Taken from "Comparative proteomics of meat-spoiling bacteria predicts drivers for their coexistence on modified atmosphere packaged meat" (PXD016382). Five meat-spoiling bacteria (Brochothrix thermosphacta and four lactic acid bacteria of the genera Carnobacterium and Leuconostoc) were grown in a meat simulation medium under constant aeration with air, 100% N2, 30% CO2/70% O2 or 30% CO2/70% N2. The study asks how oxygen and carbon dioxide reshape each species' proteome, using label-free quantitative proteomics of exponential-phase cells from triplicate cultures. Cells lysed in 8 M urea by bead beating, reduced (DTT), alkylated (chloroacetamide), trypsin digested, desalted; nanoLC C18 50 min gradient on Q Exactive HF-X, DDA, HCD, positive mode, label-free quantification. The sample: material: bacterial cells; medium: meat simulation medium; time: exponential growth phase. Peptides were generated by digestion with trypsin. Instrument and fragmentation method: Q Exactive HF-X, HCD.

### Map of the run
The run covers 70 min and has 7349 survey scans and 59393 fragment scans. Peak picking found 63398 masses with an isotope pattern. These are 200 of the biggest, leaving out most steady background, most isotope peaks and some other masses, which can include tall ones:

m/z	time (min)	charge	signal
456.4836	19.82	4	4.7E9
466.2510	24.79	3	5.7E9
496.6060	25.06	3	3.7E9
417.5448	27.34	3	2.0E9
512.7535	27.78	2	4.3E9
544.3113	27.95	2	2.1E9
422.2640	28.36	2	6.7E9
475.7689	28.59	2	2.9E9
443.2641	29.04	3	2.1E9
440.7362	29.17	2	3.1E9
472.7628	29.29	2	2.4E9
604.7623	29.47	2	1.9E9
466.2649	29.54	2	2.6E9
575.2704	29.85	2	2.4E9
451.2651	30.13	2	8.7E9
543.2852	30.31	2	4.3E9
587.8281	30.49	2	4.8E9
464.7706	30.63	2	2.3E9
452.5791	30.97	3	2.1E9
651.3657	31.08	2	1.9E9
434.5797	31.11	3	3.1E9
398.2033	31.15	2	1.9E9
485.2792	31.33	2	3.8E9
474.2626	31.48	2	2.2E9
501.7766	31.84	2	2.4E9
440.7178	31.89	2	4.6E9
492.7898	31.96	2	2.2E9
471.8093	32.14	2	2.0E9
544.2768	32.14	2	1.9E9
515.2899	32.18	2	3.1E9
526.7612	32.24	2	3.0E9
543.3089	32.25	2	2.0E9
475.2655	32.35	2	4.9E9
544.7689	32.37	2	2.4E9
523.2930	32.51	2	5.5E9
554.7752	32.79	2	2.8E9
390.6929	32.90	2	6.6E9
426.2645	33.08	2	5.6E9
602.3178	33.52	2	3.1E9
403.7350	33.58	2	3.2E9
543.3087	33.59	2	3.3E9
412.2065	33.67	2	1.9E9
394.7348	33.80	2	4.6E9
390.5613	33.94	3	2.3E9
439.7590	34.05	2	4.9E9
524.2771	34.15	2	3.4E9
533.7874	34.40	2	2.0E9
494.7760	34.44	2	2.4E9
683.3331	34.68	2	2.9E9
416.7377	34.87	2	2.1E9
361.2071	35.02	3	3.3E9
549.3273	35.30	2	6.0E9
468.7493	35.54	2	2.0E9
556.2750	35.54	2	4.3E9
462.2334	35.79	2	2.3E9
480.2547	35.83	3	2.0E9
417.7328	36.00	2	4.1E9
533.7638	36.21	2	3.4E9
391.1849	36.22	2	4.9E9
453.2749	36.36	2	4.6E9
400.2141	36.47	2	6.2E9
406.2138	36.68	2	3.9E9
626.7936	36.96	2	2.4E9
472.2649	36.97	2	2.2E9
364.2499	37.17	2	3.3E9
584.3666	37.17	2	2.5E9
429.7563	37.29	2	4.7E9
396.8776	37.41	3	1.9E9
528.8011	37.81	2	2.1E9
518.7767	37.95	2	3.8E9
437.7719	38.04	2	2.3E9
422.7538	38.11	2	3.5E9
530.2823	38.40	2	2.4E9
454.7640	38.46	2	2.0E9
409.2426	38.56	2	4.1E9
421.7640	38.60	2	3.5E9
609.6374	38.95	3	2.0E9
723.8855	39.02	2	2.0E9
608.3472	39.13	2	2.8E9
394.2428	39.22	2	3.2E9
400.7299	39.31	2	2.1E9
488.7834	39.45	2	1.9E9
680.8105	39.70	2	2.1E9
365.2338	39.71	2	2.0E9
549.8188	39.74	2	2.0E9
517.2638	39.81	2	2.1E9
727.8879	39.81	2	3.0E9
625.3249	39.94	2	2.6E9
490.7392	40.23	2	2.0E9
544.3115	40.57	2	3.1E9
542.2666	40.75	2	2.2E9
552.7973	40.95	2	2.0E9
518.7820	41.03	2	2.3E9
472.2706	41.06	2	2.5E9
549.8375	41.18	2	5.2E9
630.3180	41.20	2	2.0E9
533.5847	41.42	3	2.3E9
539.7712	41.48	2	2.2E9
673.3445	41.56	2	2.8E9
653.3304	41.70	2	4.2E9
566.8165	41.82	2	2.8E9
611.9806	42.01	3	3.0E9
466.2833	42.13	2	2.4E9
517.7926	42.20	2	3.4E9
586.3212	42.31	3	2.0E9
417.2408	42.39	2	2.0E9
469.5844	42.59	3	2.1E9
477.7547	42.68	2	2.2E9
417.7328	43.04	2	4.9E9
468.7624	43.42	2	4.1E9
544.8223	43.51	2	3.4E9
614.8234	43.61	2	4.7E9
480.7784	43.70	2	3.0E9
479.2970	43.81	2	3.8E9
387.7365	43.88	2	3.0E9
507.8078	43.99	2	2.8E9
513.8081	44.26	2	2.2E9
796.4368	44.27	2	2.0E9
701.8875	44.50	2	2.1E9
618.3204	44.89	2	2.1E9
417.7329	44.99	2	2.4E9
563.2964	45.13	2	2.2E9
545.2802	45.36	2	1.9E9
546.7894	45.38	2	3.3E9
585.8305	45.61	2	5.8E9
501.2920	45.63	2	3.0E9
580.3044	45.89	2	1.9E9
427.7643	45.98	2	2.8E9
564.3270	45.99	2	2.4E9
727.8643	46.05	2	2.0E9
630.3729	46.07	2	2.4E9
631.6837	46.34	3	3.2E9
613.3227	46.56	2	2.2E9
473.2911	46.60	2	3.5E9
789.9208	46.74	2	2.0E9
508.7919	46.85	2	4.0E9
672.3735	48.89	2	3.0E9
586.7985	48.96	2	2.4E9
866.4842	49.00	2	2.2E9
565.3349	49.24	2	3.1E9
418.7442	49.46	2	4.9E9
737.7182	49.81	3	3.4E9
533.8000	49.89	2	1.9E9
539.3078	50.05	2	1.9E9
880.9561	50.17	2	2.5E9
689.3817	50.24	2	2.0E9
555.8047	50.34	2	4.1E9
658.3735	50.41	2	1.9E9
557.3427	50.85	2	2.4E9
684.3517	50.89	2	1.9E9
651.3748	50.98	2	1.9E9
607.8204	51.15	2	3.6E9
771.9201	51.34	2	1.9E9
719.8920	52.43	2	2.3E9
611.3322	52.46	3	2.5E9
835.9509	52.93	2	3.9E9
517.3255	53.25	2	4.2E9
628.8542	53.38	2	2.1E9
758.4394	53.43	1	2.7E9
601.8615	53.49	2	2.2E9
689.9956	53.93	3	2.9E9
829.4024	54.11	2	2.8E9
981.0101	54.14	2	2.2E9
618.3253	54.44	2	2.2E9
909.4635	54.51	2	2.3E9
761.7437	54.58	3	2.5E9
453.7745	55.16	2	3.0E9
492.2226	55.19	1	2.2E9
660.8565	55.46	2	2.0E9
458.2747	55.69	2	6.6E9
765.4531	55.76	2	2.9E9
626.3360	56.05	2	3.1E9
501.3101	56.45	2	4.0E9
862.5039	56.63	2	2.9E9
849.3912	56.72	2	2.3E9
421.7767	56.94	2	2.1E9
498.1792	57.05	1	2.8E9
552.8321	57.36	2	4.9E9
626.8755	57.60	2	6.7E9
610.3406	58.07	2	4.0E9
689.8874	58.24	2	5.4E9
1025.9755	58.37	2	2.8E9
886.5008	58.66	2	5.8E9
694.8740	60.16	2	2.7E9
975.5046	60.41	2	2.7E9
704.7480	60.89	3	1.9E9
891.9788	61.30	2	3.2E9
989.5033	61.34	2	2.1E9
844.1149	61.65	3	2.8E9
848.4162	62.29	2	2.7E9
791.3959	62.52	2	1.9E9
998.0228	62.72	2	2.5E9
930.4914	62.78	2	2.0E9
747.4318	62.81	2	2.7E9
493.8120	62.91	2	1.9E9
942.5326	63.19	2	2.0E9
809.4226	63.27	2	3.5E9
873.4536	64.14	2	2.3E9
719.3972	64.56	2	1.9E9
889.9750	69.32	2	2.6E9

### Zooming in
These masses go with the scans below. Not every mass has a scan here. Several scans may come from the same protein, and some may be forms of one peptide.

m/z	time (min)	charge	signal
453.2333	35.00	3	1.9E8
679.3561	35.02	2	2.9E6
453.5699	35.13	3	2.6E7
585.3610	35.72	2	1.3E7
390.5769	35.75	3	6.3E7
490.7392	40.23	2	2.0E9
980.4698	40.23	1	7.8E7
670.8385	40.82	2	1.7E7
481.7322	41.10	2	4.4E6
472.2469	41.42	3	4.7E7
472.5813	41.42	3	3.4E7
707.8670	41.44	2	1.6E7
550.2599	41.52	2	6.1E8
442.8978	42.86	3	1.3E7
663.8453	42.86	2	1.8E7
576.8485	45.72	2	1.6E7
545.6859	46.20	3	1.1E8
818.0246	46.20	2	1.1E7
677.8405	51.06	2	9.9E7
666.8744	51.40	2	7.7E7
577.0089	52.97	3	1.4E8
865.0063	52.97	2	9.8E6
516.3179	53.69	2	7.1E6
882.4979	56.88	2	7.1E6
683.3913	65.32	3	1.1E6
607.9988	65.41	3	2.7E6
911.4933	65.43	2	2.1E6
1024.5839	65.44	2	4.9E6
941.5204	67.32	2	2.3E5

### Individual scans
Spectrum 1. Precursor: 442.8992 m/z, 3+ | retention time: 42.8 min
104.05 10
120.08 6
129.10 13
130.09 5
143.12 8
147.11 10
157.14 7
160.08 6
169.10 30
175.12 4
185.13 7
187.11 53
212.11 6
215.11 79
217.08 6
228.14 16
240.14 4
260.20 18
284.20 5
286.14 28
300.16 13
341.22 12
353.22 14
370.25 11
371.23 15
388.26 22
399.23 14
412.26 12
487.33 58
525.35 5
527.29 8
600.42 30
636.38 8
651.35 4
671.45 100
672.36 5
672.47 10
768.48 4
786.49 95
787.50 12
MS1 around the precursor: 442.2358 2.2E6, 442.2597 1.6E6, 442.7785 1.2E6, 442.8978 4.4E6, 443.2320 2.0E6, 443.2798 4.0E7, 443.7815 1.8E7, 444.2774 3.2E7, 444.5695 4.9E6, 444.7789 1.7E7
Rank 1: MTDTEIFDKVK, probability 0.60
Source protein: Acyl carrier protein (acpP, A0ABM9V3D8), if the peptide is right
Matched peaks: immonium M = 104.05, immonium F = 120.08, y1-NH3 = 130.09, y1 = 147.11, y5 = 636.38

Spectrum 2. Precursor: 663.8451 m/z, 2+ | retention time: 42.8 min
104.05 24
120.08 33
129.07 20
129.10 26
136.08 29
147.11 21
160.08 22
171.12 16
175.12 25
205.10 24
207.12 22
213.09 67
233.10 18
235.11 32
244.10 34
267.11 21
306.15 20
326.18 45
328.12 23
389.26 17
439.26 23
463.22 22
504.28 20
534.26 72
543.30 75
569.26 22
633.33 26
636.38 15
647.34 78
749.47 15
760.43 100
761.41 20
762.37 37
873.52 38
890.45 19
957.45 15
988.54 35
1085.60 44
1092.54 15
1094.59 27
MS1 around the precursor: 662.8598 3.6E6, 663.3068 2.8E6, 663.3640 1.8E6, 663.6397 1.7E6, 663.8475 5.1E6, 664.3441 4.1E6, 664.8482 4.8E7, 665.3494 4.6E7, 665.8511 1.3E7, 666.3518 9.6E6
Rank 1: MTDTEIFDKVK, probability 0.90
Source protein: Acyl carrier protein (acpP, A0ABM9V3D8)
Matched peaks: immonium M = 104.05, immonium F = 120.08, y1-H2O = 129.10, y1 = 147.11, a2 = 205.10, b2 = 233.10, y5 = 636.38, y6 = 749.47, y9 = 1094.59
Probably mixed in: EHPTWFENGQEEDTIR, charge 3, m/z 663.31; its peaks: y1 = 175.12, b2 = 267.11, y3 = 389.26, y4 = 504.28, y5 = 633.33, y6 = 762.37

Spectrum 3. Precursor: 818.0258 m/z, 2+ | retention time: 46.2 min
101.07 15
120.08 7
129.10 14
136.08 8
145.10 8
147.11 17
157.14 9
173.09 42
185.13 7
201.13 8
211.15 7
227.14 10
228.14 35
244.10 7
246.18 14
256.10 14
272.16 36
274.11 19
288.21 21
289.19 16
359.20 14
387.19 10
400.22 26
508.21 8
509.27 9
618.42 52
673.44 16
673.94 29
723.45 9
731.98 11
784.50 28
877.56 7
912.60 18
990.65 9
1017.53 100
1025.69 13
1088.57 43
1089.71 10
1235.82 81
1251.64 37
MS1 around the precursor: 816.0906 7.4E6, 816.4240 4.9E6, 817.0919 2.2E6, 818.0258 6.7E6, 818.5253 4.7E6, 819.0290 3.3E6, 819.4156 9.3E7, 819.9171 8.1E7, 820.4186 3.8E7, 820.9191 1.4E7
Rank 1: TAVQPIIKPTQVLVK, probability 0.99
Source protein: Quinone oxidoreductase (C122C_1594, A0ABP2B8H6)
Matched peaks: immonium Q = 101.07, y1-H2O = 129.10, a2 = 145.10, y1 = 147.11, b2 = 173.09, int(PI) = 211.15, int(VQ) = 228.14, y2 = 246.18, b3 = 272.16, b4 = 400.22, y11 2+ = 618.42, y12-H2O 2+ = 673.44, y12-NH3 2+ = 673.94, b7 = 723.45, y13 2+ = 731.98, y7 = 784.50, y8 = 912.60, y9 = 1025.69, y11 = 1235.82

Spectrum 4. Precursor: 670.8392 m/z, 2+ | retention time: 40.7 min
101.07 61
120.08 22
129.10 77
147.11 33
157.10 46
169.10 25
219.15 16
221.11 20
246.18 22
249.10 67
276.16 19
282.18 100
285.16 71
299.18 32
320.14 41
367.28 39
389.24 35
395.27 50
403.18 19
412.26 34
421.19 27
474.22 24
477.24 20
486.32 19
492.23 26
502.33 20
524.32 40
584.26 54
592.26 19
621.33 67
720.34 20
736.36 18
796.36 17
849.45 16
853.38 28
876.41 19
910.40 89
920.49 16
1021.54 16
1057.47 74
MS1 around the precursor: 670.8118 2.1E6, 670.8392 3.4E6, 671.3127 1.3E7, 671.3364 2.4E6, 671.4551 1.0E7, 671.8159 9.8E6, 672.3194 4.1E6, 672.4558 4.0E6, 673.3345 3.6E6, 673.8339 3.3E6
Rank 1: (-17.03)-QHATAIDPYDVK, probability 0.99
Source protein: Quinone oxidoreductase (C122C_1594, A0ABP2B8H6)
Matched peaks: immonium Q = 101.07, y1-H2O = 129.10, y1 = 147.11, a2 = 221.11, y2 = 246.18, b2 = 249.10, b3 = 320.14, b4-H2O = 403.18, b4 = 421.19, b5-H2O = 474.22, b5 = 492.23, y5 = 621.33, b7 = 720.34, y6 = 736.36, y7 = 849.45, y8 = 920.49, y9 = 1021.54
Probably mixed in: GVQFGGGFDNSEK, charge 2, m/z 671.32; its peaks: b2 = 157.10, b3 = 285.16, y4 = 477.24, y5 = 592.26, y7 = 796.36, y8 = 853.38, y9 = 910.40, y10 = 1057.47

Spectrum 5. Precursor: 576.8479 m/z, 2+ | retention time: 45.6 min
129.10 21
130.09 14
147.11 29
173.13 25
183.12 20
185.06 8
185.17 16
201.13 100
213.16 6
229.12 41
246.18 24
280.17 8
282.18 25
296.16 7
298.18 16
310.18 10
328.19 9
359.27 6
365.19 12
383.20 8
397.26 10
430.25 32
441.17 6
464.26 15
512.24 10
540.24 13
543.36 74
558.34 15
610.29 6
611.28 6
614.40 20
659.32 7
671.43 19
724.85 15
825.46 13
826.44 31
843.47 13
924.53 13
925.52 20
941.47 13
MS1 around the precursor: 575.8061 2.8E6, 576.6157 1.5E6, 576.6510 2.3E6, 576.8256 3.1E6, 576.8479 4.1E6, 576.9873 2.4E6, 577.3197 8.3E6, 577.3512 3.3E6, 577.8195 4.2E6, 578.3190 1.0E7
Rank 1: (-17.03)-QALSVLKPTGR, probability 0.90
Source protein: Quinone oxidoreductase (C122C_1594, A0ABP2B8H6)
Matched peaks: b3 = 296.16, b4-H2O = 365.19, y4 = 430.25, b5-H2O = 464.26, y5 = 558.34, y6 = 671.43

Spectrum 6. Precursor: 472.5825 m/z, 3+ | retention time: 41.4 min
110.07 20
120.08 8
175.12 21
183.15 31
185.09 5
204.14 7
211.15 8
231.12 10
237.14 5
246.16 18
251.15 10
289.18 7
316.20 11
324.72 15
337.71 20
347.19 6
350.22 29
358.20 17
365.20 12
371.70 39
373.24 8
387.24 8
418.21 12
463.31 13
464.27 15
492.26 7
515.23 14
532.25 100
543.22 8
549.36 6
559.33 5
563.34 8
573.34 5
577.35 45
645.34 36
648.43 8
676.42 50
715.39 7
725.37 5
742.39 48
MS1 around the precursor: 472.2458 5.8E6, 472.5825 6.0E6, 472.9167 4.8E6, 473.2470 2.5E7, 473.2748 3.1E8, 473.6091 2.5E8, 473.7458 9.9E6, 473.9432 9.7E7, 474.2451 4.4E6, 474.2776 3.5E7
Rank 1: QFDSNLHVIDAR via the M+1 peak, probability 0.35
Source protein: Quinone oxidoreductase (C122C_1594, A0ABP2B8H6), if the peptide is right
Matched peaks: immonium H = 110.07, immonium F = 120.08, y1 = 175.12, y2 = 246.16, y6-NH3 2+ = 347.19, y5 = 573.34

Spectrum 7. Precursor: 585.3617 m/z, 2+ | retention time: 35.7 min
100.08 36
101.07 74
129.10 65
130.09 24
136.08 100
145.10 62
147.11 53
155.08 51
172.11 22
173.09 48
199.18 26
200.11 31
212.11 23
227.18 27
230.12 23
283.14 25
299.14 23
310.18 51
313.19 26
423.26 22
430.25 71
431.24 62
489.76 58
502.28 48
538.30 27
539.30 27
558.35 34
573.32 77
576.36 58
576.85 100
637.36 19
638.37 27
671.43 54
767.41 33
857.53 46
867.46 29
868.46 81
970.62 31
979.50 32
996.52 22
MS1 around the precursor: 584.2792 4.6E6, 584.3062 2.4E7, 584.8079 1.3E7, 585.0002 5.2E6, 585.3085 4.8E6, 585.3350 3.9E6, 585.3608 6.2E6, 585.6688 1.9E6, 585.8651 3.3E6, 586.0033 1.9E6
Relative to scan 5, the neutral mass is about 17.03 Da heavier. The peaks in common include that scan's y4, y5 and y6. Moved by the same mass: scan 5's b3 to 313.19.
Rank 1: QALSVLKPTGR, probability 0.90
Source protein: Quinone oxidoreductase (C122C_1594, A0ABP2B8H6)
Matched peaks: a1 = 101.07, a2 = 172.11, b2 = 200.11, b3 = 313.19, y4 = 430.25, y5 = 558.35, p-H2O 2+ = 576.36, p-NH3 2+ = 576.85, y6 = 671.43, y8 = 857.53, y9 = 970.62
Probably mixed in: ATQTEVDIYK, charge 2, m/z 584.31; its peaks: y1 = 147.11, b2 = 173.09, y2 = 310.18, y3 = 423.26, y4 = 538.30, y5 = 637.36, y7 = 867.46

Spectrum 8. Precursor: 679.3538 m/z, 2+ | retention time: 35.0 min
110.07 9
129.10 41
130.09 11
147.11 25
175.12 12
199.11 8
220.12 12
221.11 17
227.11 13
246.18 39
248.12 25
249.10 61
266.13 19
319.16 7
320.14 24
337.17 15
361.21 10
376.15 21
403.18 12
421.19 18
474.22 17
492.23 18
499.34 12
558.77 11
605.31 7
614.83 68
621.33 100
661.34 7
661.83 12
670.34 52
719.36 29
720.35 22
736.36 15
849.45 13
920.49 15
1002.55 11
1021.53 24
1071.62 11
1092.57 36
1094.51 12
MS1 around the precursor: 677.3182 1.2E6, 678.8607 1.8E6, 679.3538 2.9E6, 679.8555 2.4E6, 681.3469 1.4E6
Compared with scan 4, this peptide measures about 17.03 Da heavier. Shared peaks include scan 4's y1, y2, y5, y6, y7, y8 and y9. Moved by the same mass: that scan's b2 to 266.13, b3 to 337.17.
Rank 1: QHATAIDPYDVK, probability 0.90
Source protein: Quinone oxidoreductase (C122C_1594, A0ABP2B8H6)
Matched peaks: immonium H = 110.07, y1-H2O = 129.10, y1-NH3 = 130.09, y1 = 147.11, y2 = 246.18, b2-H2O = 248.12, b2-NH3 = 249.10, b2 = 266.13, b3-H2O = 319.16, b3-NH3 = 320.14, b3 = 337.17, y3 = 361.21, int(DPY) = 376.15, b4-NH3 = 421.19, b5-NH3 = 492.23, b6-NH3 = 605.31, y5 = 621.33, p-H2O 2+ = 670.34, b7-H2O = 719.36, b7-NH3 = 720.35, y6 = 736.36, y7 = 849.45, y8 = 920.49, y9 = 1021.53, y10 = 1092.57, b10-H2O = 1094.51

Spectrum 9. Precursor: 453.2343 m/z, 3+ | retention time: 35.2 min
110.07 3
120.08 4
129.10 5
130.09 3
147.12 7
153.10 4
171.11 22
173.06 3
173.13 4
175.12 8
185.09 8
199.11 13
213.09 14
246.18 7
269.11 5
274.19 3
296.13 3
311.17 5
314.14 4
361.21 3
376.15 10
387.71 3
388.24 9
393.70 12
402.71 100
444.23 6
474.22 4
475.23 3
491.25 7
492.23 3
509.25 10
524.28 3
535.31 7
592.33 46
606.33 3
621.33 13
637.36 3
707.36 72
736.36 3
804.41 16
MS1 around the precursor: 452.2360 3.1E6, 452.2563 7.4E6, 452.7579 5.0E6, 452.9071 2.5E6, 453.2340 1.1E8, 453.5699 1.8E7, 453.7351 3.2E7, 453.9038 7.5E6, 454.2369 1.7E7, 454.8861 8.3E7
Same neutral mass as scan 8, at another charge and at about the same time. Recurring here: that scan's y1, y2, y3, y5 and y6.
Rank 1: QHATAIDPYDVK, probability 0.90
Source protein: Quinone oxidoreductase (C122C_1594, A0ABP2B8H6)
Matched peaks: immonium H = 110.07, y1-H2O = 129.10, y1-NH3 = 130.09, y1 = 147.12, y2 = 246.18, y5 2+ = 311.17, y3 = 361.21, b5-H2O = 491.25, b5 = 509.25, y4 = 524.28, y5 = 621.33, y6 = 736.36

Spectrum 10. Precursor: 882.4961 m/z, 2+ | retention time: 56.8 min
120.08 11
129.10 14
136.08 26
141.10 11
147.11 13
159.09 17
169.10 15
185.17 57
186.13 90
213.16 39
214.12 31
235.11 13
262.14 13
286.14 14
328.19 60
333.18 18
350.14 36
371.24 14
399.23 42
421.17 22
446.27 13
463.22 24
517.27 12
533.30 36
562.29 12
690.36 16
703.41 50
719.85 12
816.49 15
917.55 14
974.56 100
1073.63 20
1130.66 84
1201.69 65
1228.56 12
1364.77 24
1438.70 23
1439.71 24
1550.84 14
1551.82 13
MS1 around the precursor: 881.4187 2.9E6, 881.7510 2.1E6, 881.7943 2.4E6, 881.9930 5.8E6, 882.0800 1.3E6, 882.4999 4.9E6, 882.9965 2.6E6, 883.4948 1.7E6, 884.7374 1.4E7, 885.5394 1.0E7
Rank 1: unassigned

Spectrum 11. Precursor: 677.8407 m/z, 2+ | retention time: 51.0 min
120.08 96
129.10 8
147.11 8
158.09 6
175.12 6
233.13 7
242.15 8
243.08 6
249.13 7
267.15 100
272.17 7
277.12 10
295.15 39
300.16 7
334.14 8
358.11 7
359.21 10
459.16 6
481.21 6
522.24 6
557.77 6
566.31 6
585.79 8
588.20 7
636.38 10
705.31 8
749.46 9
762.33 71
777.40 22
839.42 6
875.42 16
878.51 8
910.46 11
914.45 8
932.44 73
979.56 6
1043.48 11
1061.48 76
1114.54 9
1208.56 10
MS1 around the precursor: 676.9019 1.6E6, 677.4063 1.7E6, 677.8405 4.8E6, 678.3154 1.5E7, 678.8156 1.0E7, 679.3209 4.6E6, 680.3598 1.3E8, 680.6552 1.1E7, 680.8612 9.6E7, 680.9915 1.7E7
Against scan 2, the neutral mass is about 27.99 Da heavier. Shared peaks include that scan's y1, y5 and y6.
Rank 1: (+27.99)-MTDTEIFDKVK, probability 0.50 or MT(+27.99)DTEIFDKVK, probability 0.20
Source protein: Acyl carrier protein (acpP, A0ABM9V3D8), if the peptide is right
Matched peaks (best match): immonium F = 120.08, y1-H2O = 129.10, y1 = 147.11, b2-H2O = 243.08, b3-H2O = 358.11, b4-H2O = 459.16, b5-H2O = 588.20, y5 = 636.38, y6 = 749.46, y7 = 878.51, y8 = 979.56, b10 = 1208.56

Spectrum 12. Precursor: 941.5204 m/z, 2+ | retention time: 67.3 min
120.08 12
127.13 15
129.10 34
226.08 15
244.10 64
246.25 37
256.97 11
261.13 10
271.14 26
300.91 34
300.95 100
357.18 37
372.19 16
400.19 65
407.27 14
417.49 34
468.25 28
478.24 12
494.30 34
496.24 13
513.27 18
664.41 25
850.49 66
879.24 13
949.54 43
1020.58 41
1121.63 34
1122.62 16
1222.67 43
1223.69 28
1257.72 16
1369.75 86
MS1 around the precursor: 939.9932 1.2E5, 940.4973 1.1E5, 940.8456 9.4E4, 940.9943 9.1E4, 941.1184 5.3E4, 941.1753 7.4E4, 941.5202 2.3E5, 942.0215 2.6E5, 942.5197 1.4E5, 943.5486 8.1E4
Rank 1: GVNEIFTTAVGEGISFLK, probability 0.90
Source protein: Quinone oxidoreductase (C122C_1594, A0ABP2B8H6)
Matched peaks: immonium F = 120.08, a2 = 129.10, int(NE-H2O) = 226.08, int(NE) = 244.10, b3 = 271.14, int(NEI) = 357.18, a4 = 372.19, b4 = 400.19, y3 = 407.27, y4 = 494.30, b5-NH3 = 496.24, b5 = 513.27, y6 = 664.41, y8 = 850.49, y9 = 949.54, y10 = 1020.58, y11 = 1121.63, y12 = 1222.67, y13 = 1369.75

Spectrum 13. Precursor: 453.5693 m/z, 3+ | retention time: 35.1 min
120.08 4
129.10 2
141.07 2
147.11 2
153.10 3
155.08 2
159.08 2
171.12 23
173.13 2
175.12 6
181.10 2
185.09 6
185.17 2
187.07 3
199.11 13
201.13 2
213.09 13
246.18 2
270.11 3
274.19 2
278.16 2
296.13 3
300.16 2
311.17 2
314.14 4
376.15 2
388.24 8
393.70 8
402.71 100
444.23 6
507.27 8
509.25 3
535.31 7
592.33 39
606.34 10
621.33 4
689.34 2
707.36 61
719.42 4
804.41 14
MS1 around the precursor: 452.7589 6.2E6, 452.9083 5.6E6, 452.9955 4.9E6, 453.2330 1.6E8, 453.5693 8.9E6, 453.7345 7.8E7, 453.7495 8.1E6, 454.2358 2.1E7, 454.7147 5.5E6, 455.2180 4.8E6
Rank 1: QHATAIDPYDVK via the M+1 peak, probability 0.45
Source protein: Quinone oxidoreductase (C122C_1594, A0ABP2B8H6), if the peptide is right
Matched peaks: y1-H2O = 129.10, y1 = 147.11, y2 = 246.18, y5 2+ = 311.17, b5 = 509.25, y5 = 621.33

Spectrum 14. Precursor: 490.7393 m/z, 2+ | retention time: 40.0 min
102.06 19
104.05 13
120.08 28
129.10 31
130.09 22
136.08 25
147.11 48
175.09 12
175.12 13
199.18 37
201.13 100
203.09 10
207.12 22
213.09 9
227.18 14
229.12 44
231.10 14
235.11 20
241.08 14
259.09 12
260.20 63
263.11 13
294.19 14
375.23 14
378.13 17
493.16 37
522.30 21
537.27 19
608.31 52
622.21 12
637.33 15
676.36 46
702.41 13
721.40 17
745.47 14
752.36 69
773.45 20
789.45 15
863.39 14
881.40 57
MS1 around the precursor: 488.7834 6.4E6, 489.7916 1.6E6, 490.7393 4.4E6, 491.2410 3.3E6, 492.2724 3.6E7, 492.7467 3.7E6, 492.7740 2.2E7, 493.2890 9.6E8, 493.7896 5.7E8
Rank 1: VEDDFDIK, probability 0.99
Source protein: Acyl carrier protein (acpP, A0ABM9V3D8)
Matched peaks: immonium E = 102.06, immonium F = 120.08, y1-H2O = 129.10, y1-NH3 = 130.09, y1 = 147.11, a2 = 201.13, b2 = 229.12, int(DF-CO) = 235.11, y2 = 260.20, int(DF) = 263.11, y3 = 375.23, int(DDF) = 378.13, int(DDFD) = 493.16, y4 = 522.30, y5 = 637.33, y6 = 752.36, y7-H2O = 863.39, y7 = 881.40

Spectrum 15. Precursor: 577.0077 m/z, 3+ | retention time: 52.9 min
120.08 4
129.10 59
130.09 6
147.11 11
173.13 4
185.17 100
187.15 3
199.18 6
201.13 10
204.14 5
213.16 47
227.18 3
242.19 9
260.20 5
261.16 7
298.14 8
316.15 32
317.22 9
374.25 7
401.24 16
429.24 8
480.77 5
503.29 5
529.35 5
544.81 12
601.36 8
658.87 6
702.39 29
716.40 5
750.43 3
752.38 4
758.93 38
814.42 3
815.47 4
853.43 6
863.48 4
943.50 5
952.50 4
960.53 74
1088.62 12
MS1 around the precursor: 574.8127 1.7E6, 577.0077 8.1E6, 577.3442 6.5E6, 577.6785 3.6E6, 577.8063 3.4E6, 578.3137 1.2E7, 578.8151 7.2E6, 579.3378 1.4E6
Rank 1: VIISDIKPFNVENLK, probability 0.99
Source protein: Quinone oxidoreductase (C122C_1594, A0ABP2B8H6)
Matched peaks: immonium F = 120.08, y1-H2O = 129.10, y1-NH3 = 130.09, y1 = 147.11, int(IS-CO) = 173.13, a2 = 185.17, int(II-CO) = 199.18, int(IS) = 201.13, b2 = 213.16, int(II) = 227.18, y2-H2O = 242.19, y2 = 260.20, int(ISD-H2O) = 298.14, int(ISD) = 316.15, y3 = 374.25, int(IISD) = 429.24, y8 2+ = 480.77, y4 = 503.29, y9 2+ = 544.81, y10 2+ = 601.36, y11 2+ = 658.87, y12 2+ = 702.39, y6 = 716.40, y13 2+ = 758.93, y14 2+ = 815.47, y7 = 863.48, y8-NH3 = 943.50, y8 = 960.53, y9 = 1088.62

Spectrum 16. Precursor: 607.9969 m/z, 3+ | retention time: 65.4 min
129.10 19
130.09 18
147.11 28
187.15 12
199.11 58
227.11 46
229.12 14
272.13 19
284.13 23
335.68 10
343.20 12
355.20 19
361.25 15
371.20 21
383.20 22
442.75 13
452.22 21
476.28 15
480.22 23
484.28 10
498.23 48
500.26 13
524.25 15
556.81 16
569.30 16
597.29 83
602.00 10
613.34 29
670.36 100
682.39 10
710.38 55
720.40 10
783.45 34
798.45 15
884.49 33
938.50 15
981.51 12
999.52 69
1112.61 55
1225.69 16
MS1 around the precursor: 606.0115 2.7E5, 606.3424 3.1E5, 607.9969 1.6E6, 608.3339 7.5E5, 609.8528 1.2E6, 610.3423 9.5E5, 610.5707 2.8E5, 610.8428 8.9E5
Rank 1: PEGVDVILDTIGHDTLK, probability 0.99
Source protein: Quinone oxidoreductase (C122C_1594, A0ABP2B8H6)
Matched peaks: y1-H2O = 129.10, y1-NH3 = 130.09, y1 = 147.11, a2 = 199.11, b2 = 227.11, int(LD) = 229.12, int(GVD) = 272.13, b3 = 284.13, y6 2+ = 335.68, y3 = 361.25, int(GVDV) = 371.20, y8 2+ = 442.75, y4 = 476.28, b5-H2O = 480.22, b5 = 498.23, y10 2+ = 556.81, a6 = 569.30, b6 = 597.29, p-H2O 3+ = 602.00, y5 = 613.34, y6 = 670.36, a7 = 682.39, b7 = 710.38, y13 2+ = 720.40, y7 = 783.45, y15 2+ = 798.45, y8 = 884.49, b9 = 938.50, y9-H2O = 981.51, y9 = 999.52, y10 = 1112.61, y11 = 1225.69

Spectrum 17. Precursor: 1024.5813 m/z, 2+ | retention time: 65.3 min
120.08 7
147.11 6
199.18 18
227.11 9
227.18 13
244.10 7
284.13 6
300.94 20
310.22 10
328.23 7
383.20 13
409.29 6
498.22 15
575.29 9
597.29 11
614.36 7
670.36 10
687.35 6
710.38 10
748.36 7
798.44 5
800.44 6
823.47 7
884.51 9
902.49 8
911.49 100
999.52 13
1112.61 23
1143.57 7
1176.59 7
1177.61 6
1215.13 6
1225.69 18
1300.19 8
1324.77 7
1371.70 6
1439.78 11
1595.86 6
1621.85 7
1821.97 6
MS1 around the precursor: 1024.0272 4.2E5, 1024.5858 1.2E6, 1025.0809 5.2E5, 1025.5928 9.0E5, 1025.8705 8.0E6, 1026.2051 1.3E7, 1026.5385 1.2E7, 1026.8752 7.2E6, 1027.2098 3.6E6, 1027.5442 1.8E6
Against scan 16, the neutral mass is about 226.18 Da heavier. The two peak together, so the shorter may have broken off the longer in the ion source. The peaks in common include that scan's y1, y6, y8, y9, y10, y11 and y15 2+. Shifted by that mass: scan 16's b6 to 823.47 (b8 here).
Rank 1: IIPEGVDVILDTIGHDTLK, probability 0.99
Source protein: Quinone oxidoreductase (C122C_1594, A0ABP2B8H6)
Matched peaks: y1 = 147.11, a2 = 199.18, int(PE) = 227.11, b2 = 227.18, int(PEG) = 284.13, int(PEGV) = 383.20, int(PEGVD) = 498.22, int(PEGVDV) = 597.29, y6 = 670.36, y15 2+ = 798.44, b8 = 823.47, y8 = 884.51, y17-H2O 2+ = 902.49, y17 2+ = 911.49, y9 = 999.52, y10 = 1112.61, y11 = 1225.69, y12 = 1324.77, y13 = 1439.78, y15 = 1595.86, y17 = 1821.97

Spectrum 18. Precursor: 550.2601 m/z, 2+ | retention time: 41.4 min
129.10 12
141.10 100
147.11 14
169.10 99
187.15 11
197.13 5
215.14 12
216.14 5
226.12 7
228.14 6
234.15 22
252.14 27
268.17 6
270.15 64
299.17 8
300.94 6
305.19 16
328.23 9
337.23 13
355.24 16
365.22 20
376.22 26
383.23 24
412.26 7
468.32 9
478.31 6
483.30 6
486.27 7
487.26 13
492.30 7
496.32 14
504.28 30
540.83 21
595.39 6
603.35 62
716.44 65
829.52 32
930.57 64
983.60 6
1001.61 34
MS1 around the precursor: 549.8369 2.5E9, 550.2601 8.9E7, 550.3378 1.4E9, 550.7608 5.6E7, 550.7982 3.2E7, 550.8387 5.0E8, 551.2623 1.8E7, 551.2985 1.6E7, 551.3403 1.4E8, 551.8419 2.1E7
Rank 1: MTDTEIFDK, probability 0.60
Source protein: Acyl carrier protein (acpP, A0ABM9V3D8), if the peptide is right
Matched peaks: y1 = 147.11, y4-H2O = 504.28

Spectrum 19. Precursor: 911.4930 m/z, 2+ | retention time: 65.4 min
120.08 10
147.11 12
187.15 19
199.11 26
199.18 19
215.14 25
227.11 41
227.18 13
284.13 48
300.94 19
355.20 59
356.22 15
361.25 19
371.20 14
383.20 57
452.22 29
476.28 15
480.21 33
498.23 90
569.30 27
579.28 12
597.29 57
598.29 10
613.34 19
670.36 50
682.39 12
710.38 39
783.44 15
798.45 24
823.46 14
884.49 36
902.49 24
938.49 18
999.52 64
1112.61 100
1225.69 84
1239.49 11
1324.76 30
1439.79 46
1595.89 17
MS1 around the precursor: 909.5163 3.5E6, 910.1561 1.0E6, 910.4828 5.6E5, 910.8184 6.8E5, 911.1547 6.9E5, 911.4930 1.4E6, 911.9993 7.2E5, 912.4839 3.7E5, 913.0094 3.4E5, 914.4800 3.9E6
Same neutral mass as scan 16, in a different charge state and at about the same time. The peaks in common include that scan's y5, y6, y7, y8, y9, y10, y11 and y15 2+.
Rank 1: PEGVDVILDTIGHDTLK, probability 0.99
Source protein: Quinone oxidoreductase (C122C_1594, A0ABP2B8H6)
Matched peaks: y1 = 147.11, int(TI-CO) = 187.15, a2 = 199.11, int(IL-CO) = 199.18, int(TI) = 215.14, b2 = 227.11, int(IL) = 227.18, b3 = 284.13, a4 = 355.20, y3 = 361.25, int(GVDV) = 371.20, b4 = 383.20, y4 = 476.28, b5-H2O = 480.21, b5 = 498.23, a6 = 569.30, b6-H2O = 579.28, b6 = 597.29, y5 = 613.34, y6 = 670.36, a7 = 682.39, b7 = 710.38, y7 = 783.44, y15 2+ = 798.45, b8 = 823.46, y8 = 884.49, p-H2O 2+ = 902.49, b9 = 938.49, y9 = 999.52, y10 = 1112.61, y11 = 1225.69, y12 = 1324.76, y13 = 1439.79, y15 = 1595.89

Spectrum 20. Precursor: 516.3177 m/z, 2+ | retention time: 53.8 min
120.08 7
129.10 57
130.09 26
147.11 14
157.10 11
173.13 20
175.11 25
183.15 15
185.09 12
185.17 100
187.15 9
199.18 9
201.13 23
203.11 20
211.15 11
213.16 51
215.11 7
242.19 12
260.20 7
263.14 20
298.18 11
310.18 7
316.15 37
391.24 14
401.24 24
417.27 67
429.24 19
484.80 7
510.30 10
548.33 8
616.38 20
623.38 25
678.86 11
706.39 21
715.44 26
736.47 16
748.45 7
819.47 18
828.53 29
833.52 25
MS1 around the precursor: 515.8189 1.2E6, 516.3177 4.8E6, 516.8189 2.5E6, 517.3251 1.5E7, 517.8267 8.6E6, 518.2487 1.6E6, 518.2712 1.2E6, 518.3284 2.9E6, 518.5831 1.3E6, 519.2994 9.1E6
Against scan 15, the neutral mass is about 697.38 Da lighter. Recurring here: scan 15's b2. Moved by the same mass, divided by the ion's charge: scan 15's y8 to 263.14 (y2 here), y9 to 391.24 (y3 here), y11 2+ to 310.18 (y5 2+ here).
Rank 1: VIISDIKPF, probability 0.95
Source protein: Quinone oxidoreductase (C122C_1594, A0ABP2B8H6)
Matched peaks: immonium F = 120.08, a2 = 185.17, b2 = 213.16, y2 = 263.14, y5 2+ = 310.18, int(ISD) = 316.15, y3 = 391.24, int(IISD) = 429.24, b5-H2O = 510.30, b6-H2O = 623.38, y6 = 706.39, y7 = 819.47

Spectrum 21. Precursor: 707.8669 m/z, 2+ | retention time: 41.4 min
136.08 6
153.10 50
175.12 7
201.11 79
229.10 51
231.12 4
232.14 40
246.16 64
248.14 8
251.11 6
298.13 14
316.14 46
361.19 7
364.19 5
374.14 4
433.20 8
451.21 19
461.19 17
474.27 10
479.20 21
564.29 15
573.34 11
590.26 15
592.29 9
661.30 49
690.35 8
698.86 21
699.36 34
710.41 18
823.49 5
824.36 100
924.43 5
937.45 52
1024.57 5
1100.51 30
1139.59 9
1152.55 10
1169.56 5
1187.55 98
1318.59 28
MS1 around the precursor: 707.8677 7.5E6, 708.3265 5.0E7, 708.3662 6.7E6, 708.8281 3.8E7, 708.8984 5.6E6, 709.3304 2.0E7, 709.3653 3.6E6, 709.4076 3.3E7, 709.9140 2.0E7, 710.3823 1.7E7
Rank 1: QFDSNLHVIDAR, probability 0.99
Source protein: Quinone oxidoreductase (C122C_1594, A0ABP2B8H6)
Matched peaks: y1 = 175.12, y2 = 246.16, a2 = 248.14, y3 = 361.19, b3-NH3 = 374.14, y4 = 474.27, y5 = 573.34, p-H2O 2+ = 698.86, p-NH3 2+ = 699.36, y6 = 710.41, y7 = 823.49, b8-NH3 = 924.43, y9 = 1024.57, y10 = 1139.59, b10-NH3 = 1152.55

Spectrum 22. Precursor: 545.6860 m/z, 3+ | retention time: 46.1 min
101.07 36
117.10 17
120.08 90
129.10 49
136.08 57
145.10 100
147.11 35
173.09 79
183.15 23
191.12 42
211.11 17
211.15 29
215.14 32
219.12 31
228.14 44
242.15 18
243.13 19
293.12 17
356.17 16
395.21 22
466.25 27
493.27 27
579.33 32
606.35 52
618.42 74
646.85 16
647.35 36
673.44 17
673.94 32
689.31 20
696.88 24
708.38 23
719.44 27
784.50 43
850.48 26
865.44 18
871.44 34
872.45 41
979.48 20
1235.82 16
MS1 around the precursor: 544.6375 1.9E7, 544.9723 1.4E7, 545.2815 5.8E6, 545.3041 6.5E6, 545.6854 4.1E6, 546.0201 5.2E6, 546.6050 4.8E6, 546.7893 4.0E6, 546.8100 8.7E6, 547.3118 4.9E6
The same neutral mass as scan 3, at another charge and at about the same time. Recurring here: scan 3's b2, y1, y7, y11 and y11 2+.
Rank 1: TAVQPIIKPTQVLVK, probability 0.90
Source protein: Quinone oxidoreductase (C122C_1594, A0ABP2B8H6)
Matched peaks: immonium Q = 101.07, y1-H2O = 129.10, a2 = 145.10, y1 = 147.11, b2 = 173.09, y11 2+ = 618.42, y12-H2O 2+ = 673.44, y12-NH3 2+ = 673.94, y7 = 784.50, y11 = 1235.82
Probably mixed in: FAYEIAGYR, charge 2, m/z 545.28; its peaks: b2 = 219.12, y3 = 395.21, y4 = 466.25, y5 = 579.33, y6 = 708.38, y7 = 871.44

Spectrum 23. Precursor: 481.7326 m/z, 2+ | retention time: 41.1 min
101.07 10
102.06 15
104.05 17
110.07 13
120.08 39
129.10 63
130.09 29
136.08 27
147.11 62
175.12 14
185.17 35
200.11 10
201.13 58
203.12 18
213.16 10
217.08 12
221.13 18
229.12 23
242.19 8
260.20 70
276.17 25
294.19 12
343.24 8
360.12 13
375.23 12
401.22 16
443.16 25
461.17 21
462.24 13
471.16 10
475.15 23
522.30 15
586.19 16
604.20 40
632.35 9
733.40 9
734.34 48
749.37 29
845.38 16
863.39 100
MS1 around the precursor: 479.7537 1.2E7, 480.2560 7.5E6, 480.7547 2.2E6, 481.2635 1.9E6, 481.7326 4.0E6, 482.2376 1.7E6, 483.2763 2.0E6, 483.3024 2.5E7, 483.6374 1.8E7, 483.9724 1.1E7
Rank 1: VED(-18.01)DFDIK, probability 0.45 or VEDD(-18.01)FDIK, probability 0.45
Source protein: Acyl carrier protein (acpP, A0ABM9V3D8)
Matched peaks (best match): immonium E = 102.06, immonium F = 120.08, y1-H2O = 129.10, y1-NH3 = 130.09, y1 = 147.11, a2 = 201.13, b2 = 229.12, y2-H2O = 242.19, y2 = 260.20, int(D(-18.01)DF) = 360.12, y3 = 375.23, int(D(-18.01)DFD) = 475.15, y4 = 522.30, y6 = 734.34, y7-H2O = 845.38, y7 = 863.39

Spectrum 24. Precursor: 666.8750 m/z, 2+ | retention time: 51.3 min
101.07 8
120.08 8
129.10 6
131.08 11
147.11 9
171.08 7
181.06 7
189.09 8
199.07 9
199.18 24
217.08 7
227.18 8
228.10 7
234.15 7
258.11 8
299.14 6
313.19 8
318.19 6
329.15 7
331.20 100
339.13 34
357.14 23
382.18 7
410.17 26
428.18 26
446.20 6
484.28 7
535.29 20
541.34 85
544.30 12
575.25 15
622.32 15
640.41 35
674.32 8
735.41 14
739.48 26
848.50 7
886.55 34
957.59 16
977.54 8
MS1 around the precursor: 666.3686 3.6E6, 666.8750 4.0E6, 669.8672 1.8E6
Rank 1: no peptide assigned

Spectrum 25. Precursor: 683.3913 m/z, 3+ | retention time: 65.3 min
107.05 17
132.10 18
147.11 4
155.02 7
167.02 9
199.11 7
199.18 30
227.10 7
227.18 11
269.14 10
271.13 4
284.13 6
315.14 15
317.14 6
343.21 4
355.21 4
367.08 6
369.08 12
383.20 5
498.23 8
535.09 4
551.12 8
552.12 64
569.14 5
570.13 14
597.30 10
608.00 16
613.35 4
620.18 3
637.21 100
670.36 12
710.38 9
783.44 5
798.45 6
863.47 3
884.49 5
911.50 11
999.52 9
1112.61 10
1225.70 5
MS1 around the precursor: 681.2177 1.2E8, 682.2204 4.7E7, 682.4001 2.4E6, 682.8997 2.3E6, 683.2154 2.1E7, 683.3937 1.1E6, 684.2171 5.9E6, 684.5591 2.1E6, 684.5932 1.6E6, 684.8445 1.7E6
Same neutral mass as scan 17, in a different charge state and at about the same time. Shared peaks include scan 17's y1, y6, y8, y9, y10, y11, y15 2+ and y17 2+.
Rank 1: IIPEGVDVILDTIGHDTLK, probability 0.99
Source protein: Quinone oxidoreductase (C122C_1594, A0ABP2B8H6)
Matched peaks: y1 = 147.11, a2 = 199.18, b2 = 227.18, int(PEG) = 284.13, int(PEGV) = 383.20, int(PEGVD) = 498.23, int(PEGVDV) = 597.30, y17 3+ = 608.00, y11 2+ = 613.35, y6 = 670.36, y7 = 783.44, y15 2+ = 798.45, y8 = 884.49, y17 2+ = 911.50, y9 = 999.52, y10 = 1112.61, y11 = 1225.70

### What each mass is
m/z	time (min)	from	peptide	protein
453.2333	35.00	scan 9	QHATAIDPYDVK	Quinone oxidoreductase (A0ABP2B8H6)
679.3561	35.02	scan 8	QHATAIDPYDVK	Quinone oxidoreductase (A0ABP2B8H6)
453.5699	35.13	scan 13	QHATAIDPYDVK via the M+1 peak (only a guess)	Quinone oxidoreductase (A0ABP2B8H6), if the peptide is right
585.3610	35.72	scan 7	QALSVLKPTGR	Quinone oxidoreductase (A0ABP2B8H6)
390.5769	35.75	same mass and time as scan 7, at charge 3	QALSVLKPTGR	Quinone oxidoreductase (A0ABP2B8H6)
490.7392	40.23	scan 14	VEDDFDIK	acpP
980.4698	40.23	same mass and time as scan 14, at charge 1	VEDDFDIK	acpP
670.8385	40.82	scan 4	(-17.03)-QHATAIDPYDVK	Quinone oxidoreductase (A0ABP2B8H6)
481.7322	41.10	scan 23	VED(-18.01)DFDIK (site uncertain)	acpP
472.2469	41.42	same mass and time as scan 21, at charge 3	QFDSNLHVIDAR	Quinone oxidoreductase (A0ABP2B8H6)
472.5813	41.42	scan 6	QFDSNLHVIDAR via the M+1 peak (only a guess)	Quinone oxidoreductase (A0ABP2B8H6), if the peptide is right
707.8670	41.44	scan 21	QFDSNLHVIDAR	Quinone oxidoreductase (A0ABP2B8H6)
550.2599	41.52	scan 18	MTDTEIFDK (uncertain)	acpP, if the peptide is right
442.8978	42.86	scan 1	MTDTEIFDKVK (uncertain)	acpP, if the peptide is right
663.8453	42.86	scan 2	MTDTEIFDKVK	acpP
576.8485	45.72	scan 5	(-17.03)-QALSVLKPTGR	Quinone oxidoreductase (A0ABP2B8H6)
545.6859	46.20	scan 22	TAVQPIIKPTQVLVK	Quinone oxidoreductase (A0ABP2B8H6)
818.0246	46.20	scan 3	TAVQPIIKPTQVLVK	Quinone oxidoreductase (A0ABP2B8H6)
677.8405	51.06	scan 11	(+27.99)-MTDTEIFDKVK (uncertain)	acpP, if the peptide is right
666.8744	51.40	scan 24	unassigned	-
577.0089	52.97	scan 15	VIISDIKPFNVENLK	Quinone oxidoreductase (A0ABP2B8H6)
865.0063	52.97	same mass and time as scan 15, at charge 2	VIISDIKPFNVENLK	Quinone oxidoreductase (A0ABP2B8H6)
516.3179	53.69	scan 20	VIISDIKPF	Quinone oxidoreductase (A0ABP2B8H6)
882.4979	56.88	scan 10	unassigned	-
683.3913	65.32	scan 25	IIPEGVDVILDTIGHDTLK	Quinone oxidoreductase (A0ABP2B8H6)
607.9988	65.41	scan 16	PEGVDVILDTIGHDTLK	Quinone oxidoreductase (A0ABP2B8H6)
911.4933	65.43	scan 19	PEGVDVILDTIGHDTLK	Quinone oxidoreductase (A0ABP2B8H6)
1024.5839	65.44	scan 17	IIPEGVDVILDTIGHDTLK	Quinone oxidoreductase (A0ABP2B8H6)
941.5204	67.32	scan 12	GVNEIFTTAVGEGISFLK	Quinone oxidoreductase (A0ABP2B8H6)

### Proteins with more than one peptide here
- Scans 2, 14 and 23: 2 peptides of Acyl carrier protein (acpP, A0ABM9V3D8). These scans cover residues 1-11 and 49-56 of its 79 residues. Scans 1, 11 and 18 may belong here too.
- Scans 3, 4, 5, 7, 8, 9, 12, 15, 16, 17, 19, 20, 21, 22 and 25: 9 peptides of Quinone oxidoreductase (C122C_1594, A0ABP2B8H6). These scans cover residues 20-46, 165-194, 201-230 and 269-283 of its 300 residues. Scans 6 and 13 may belong here too.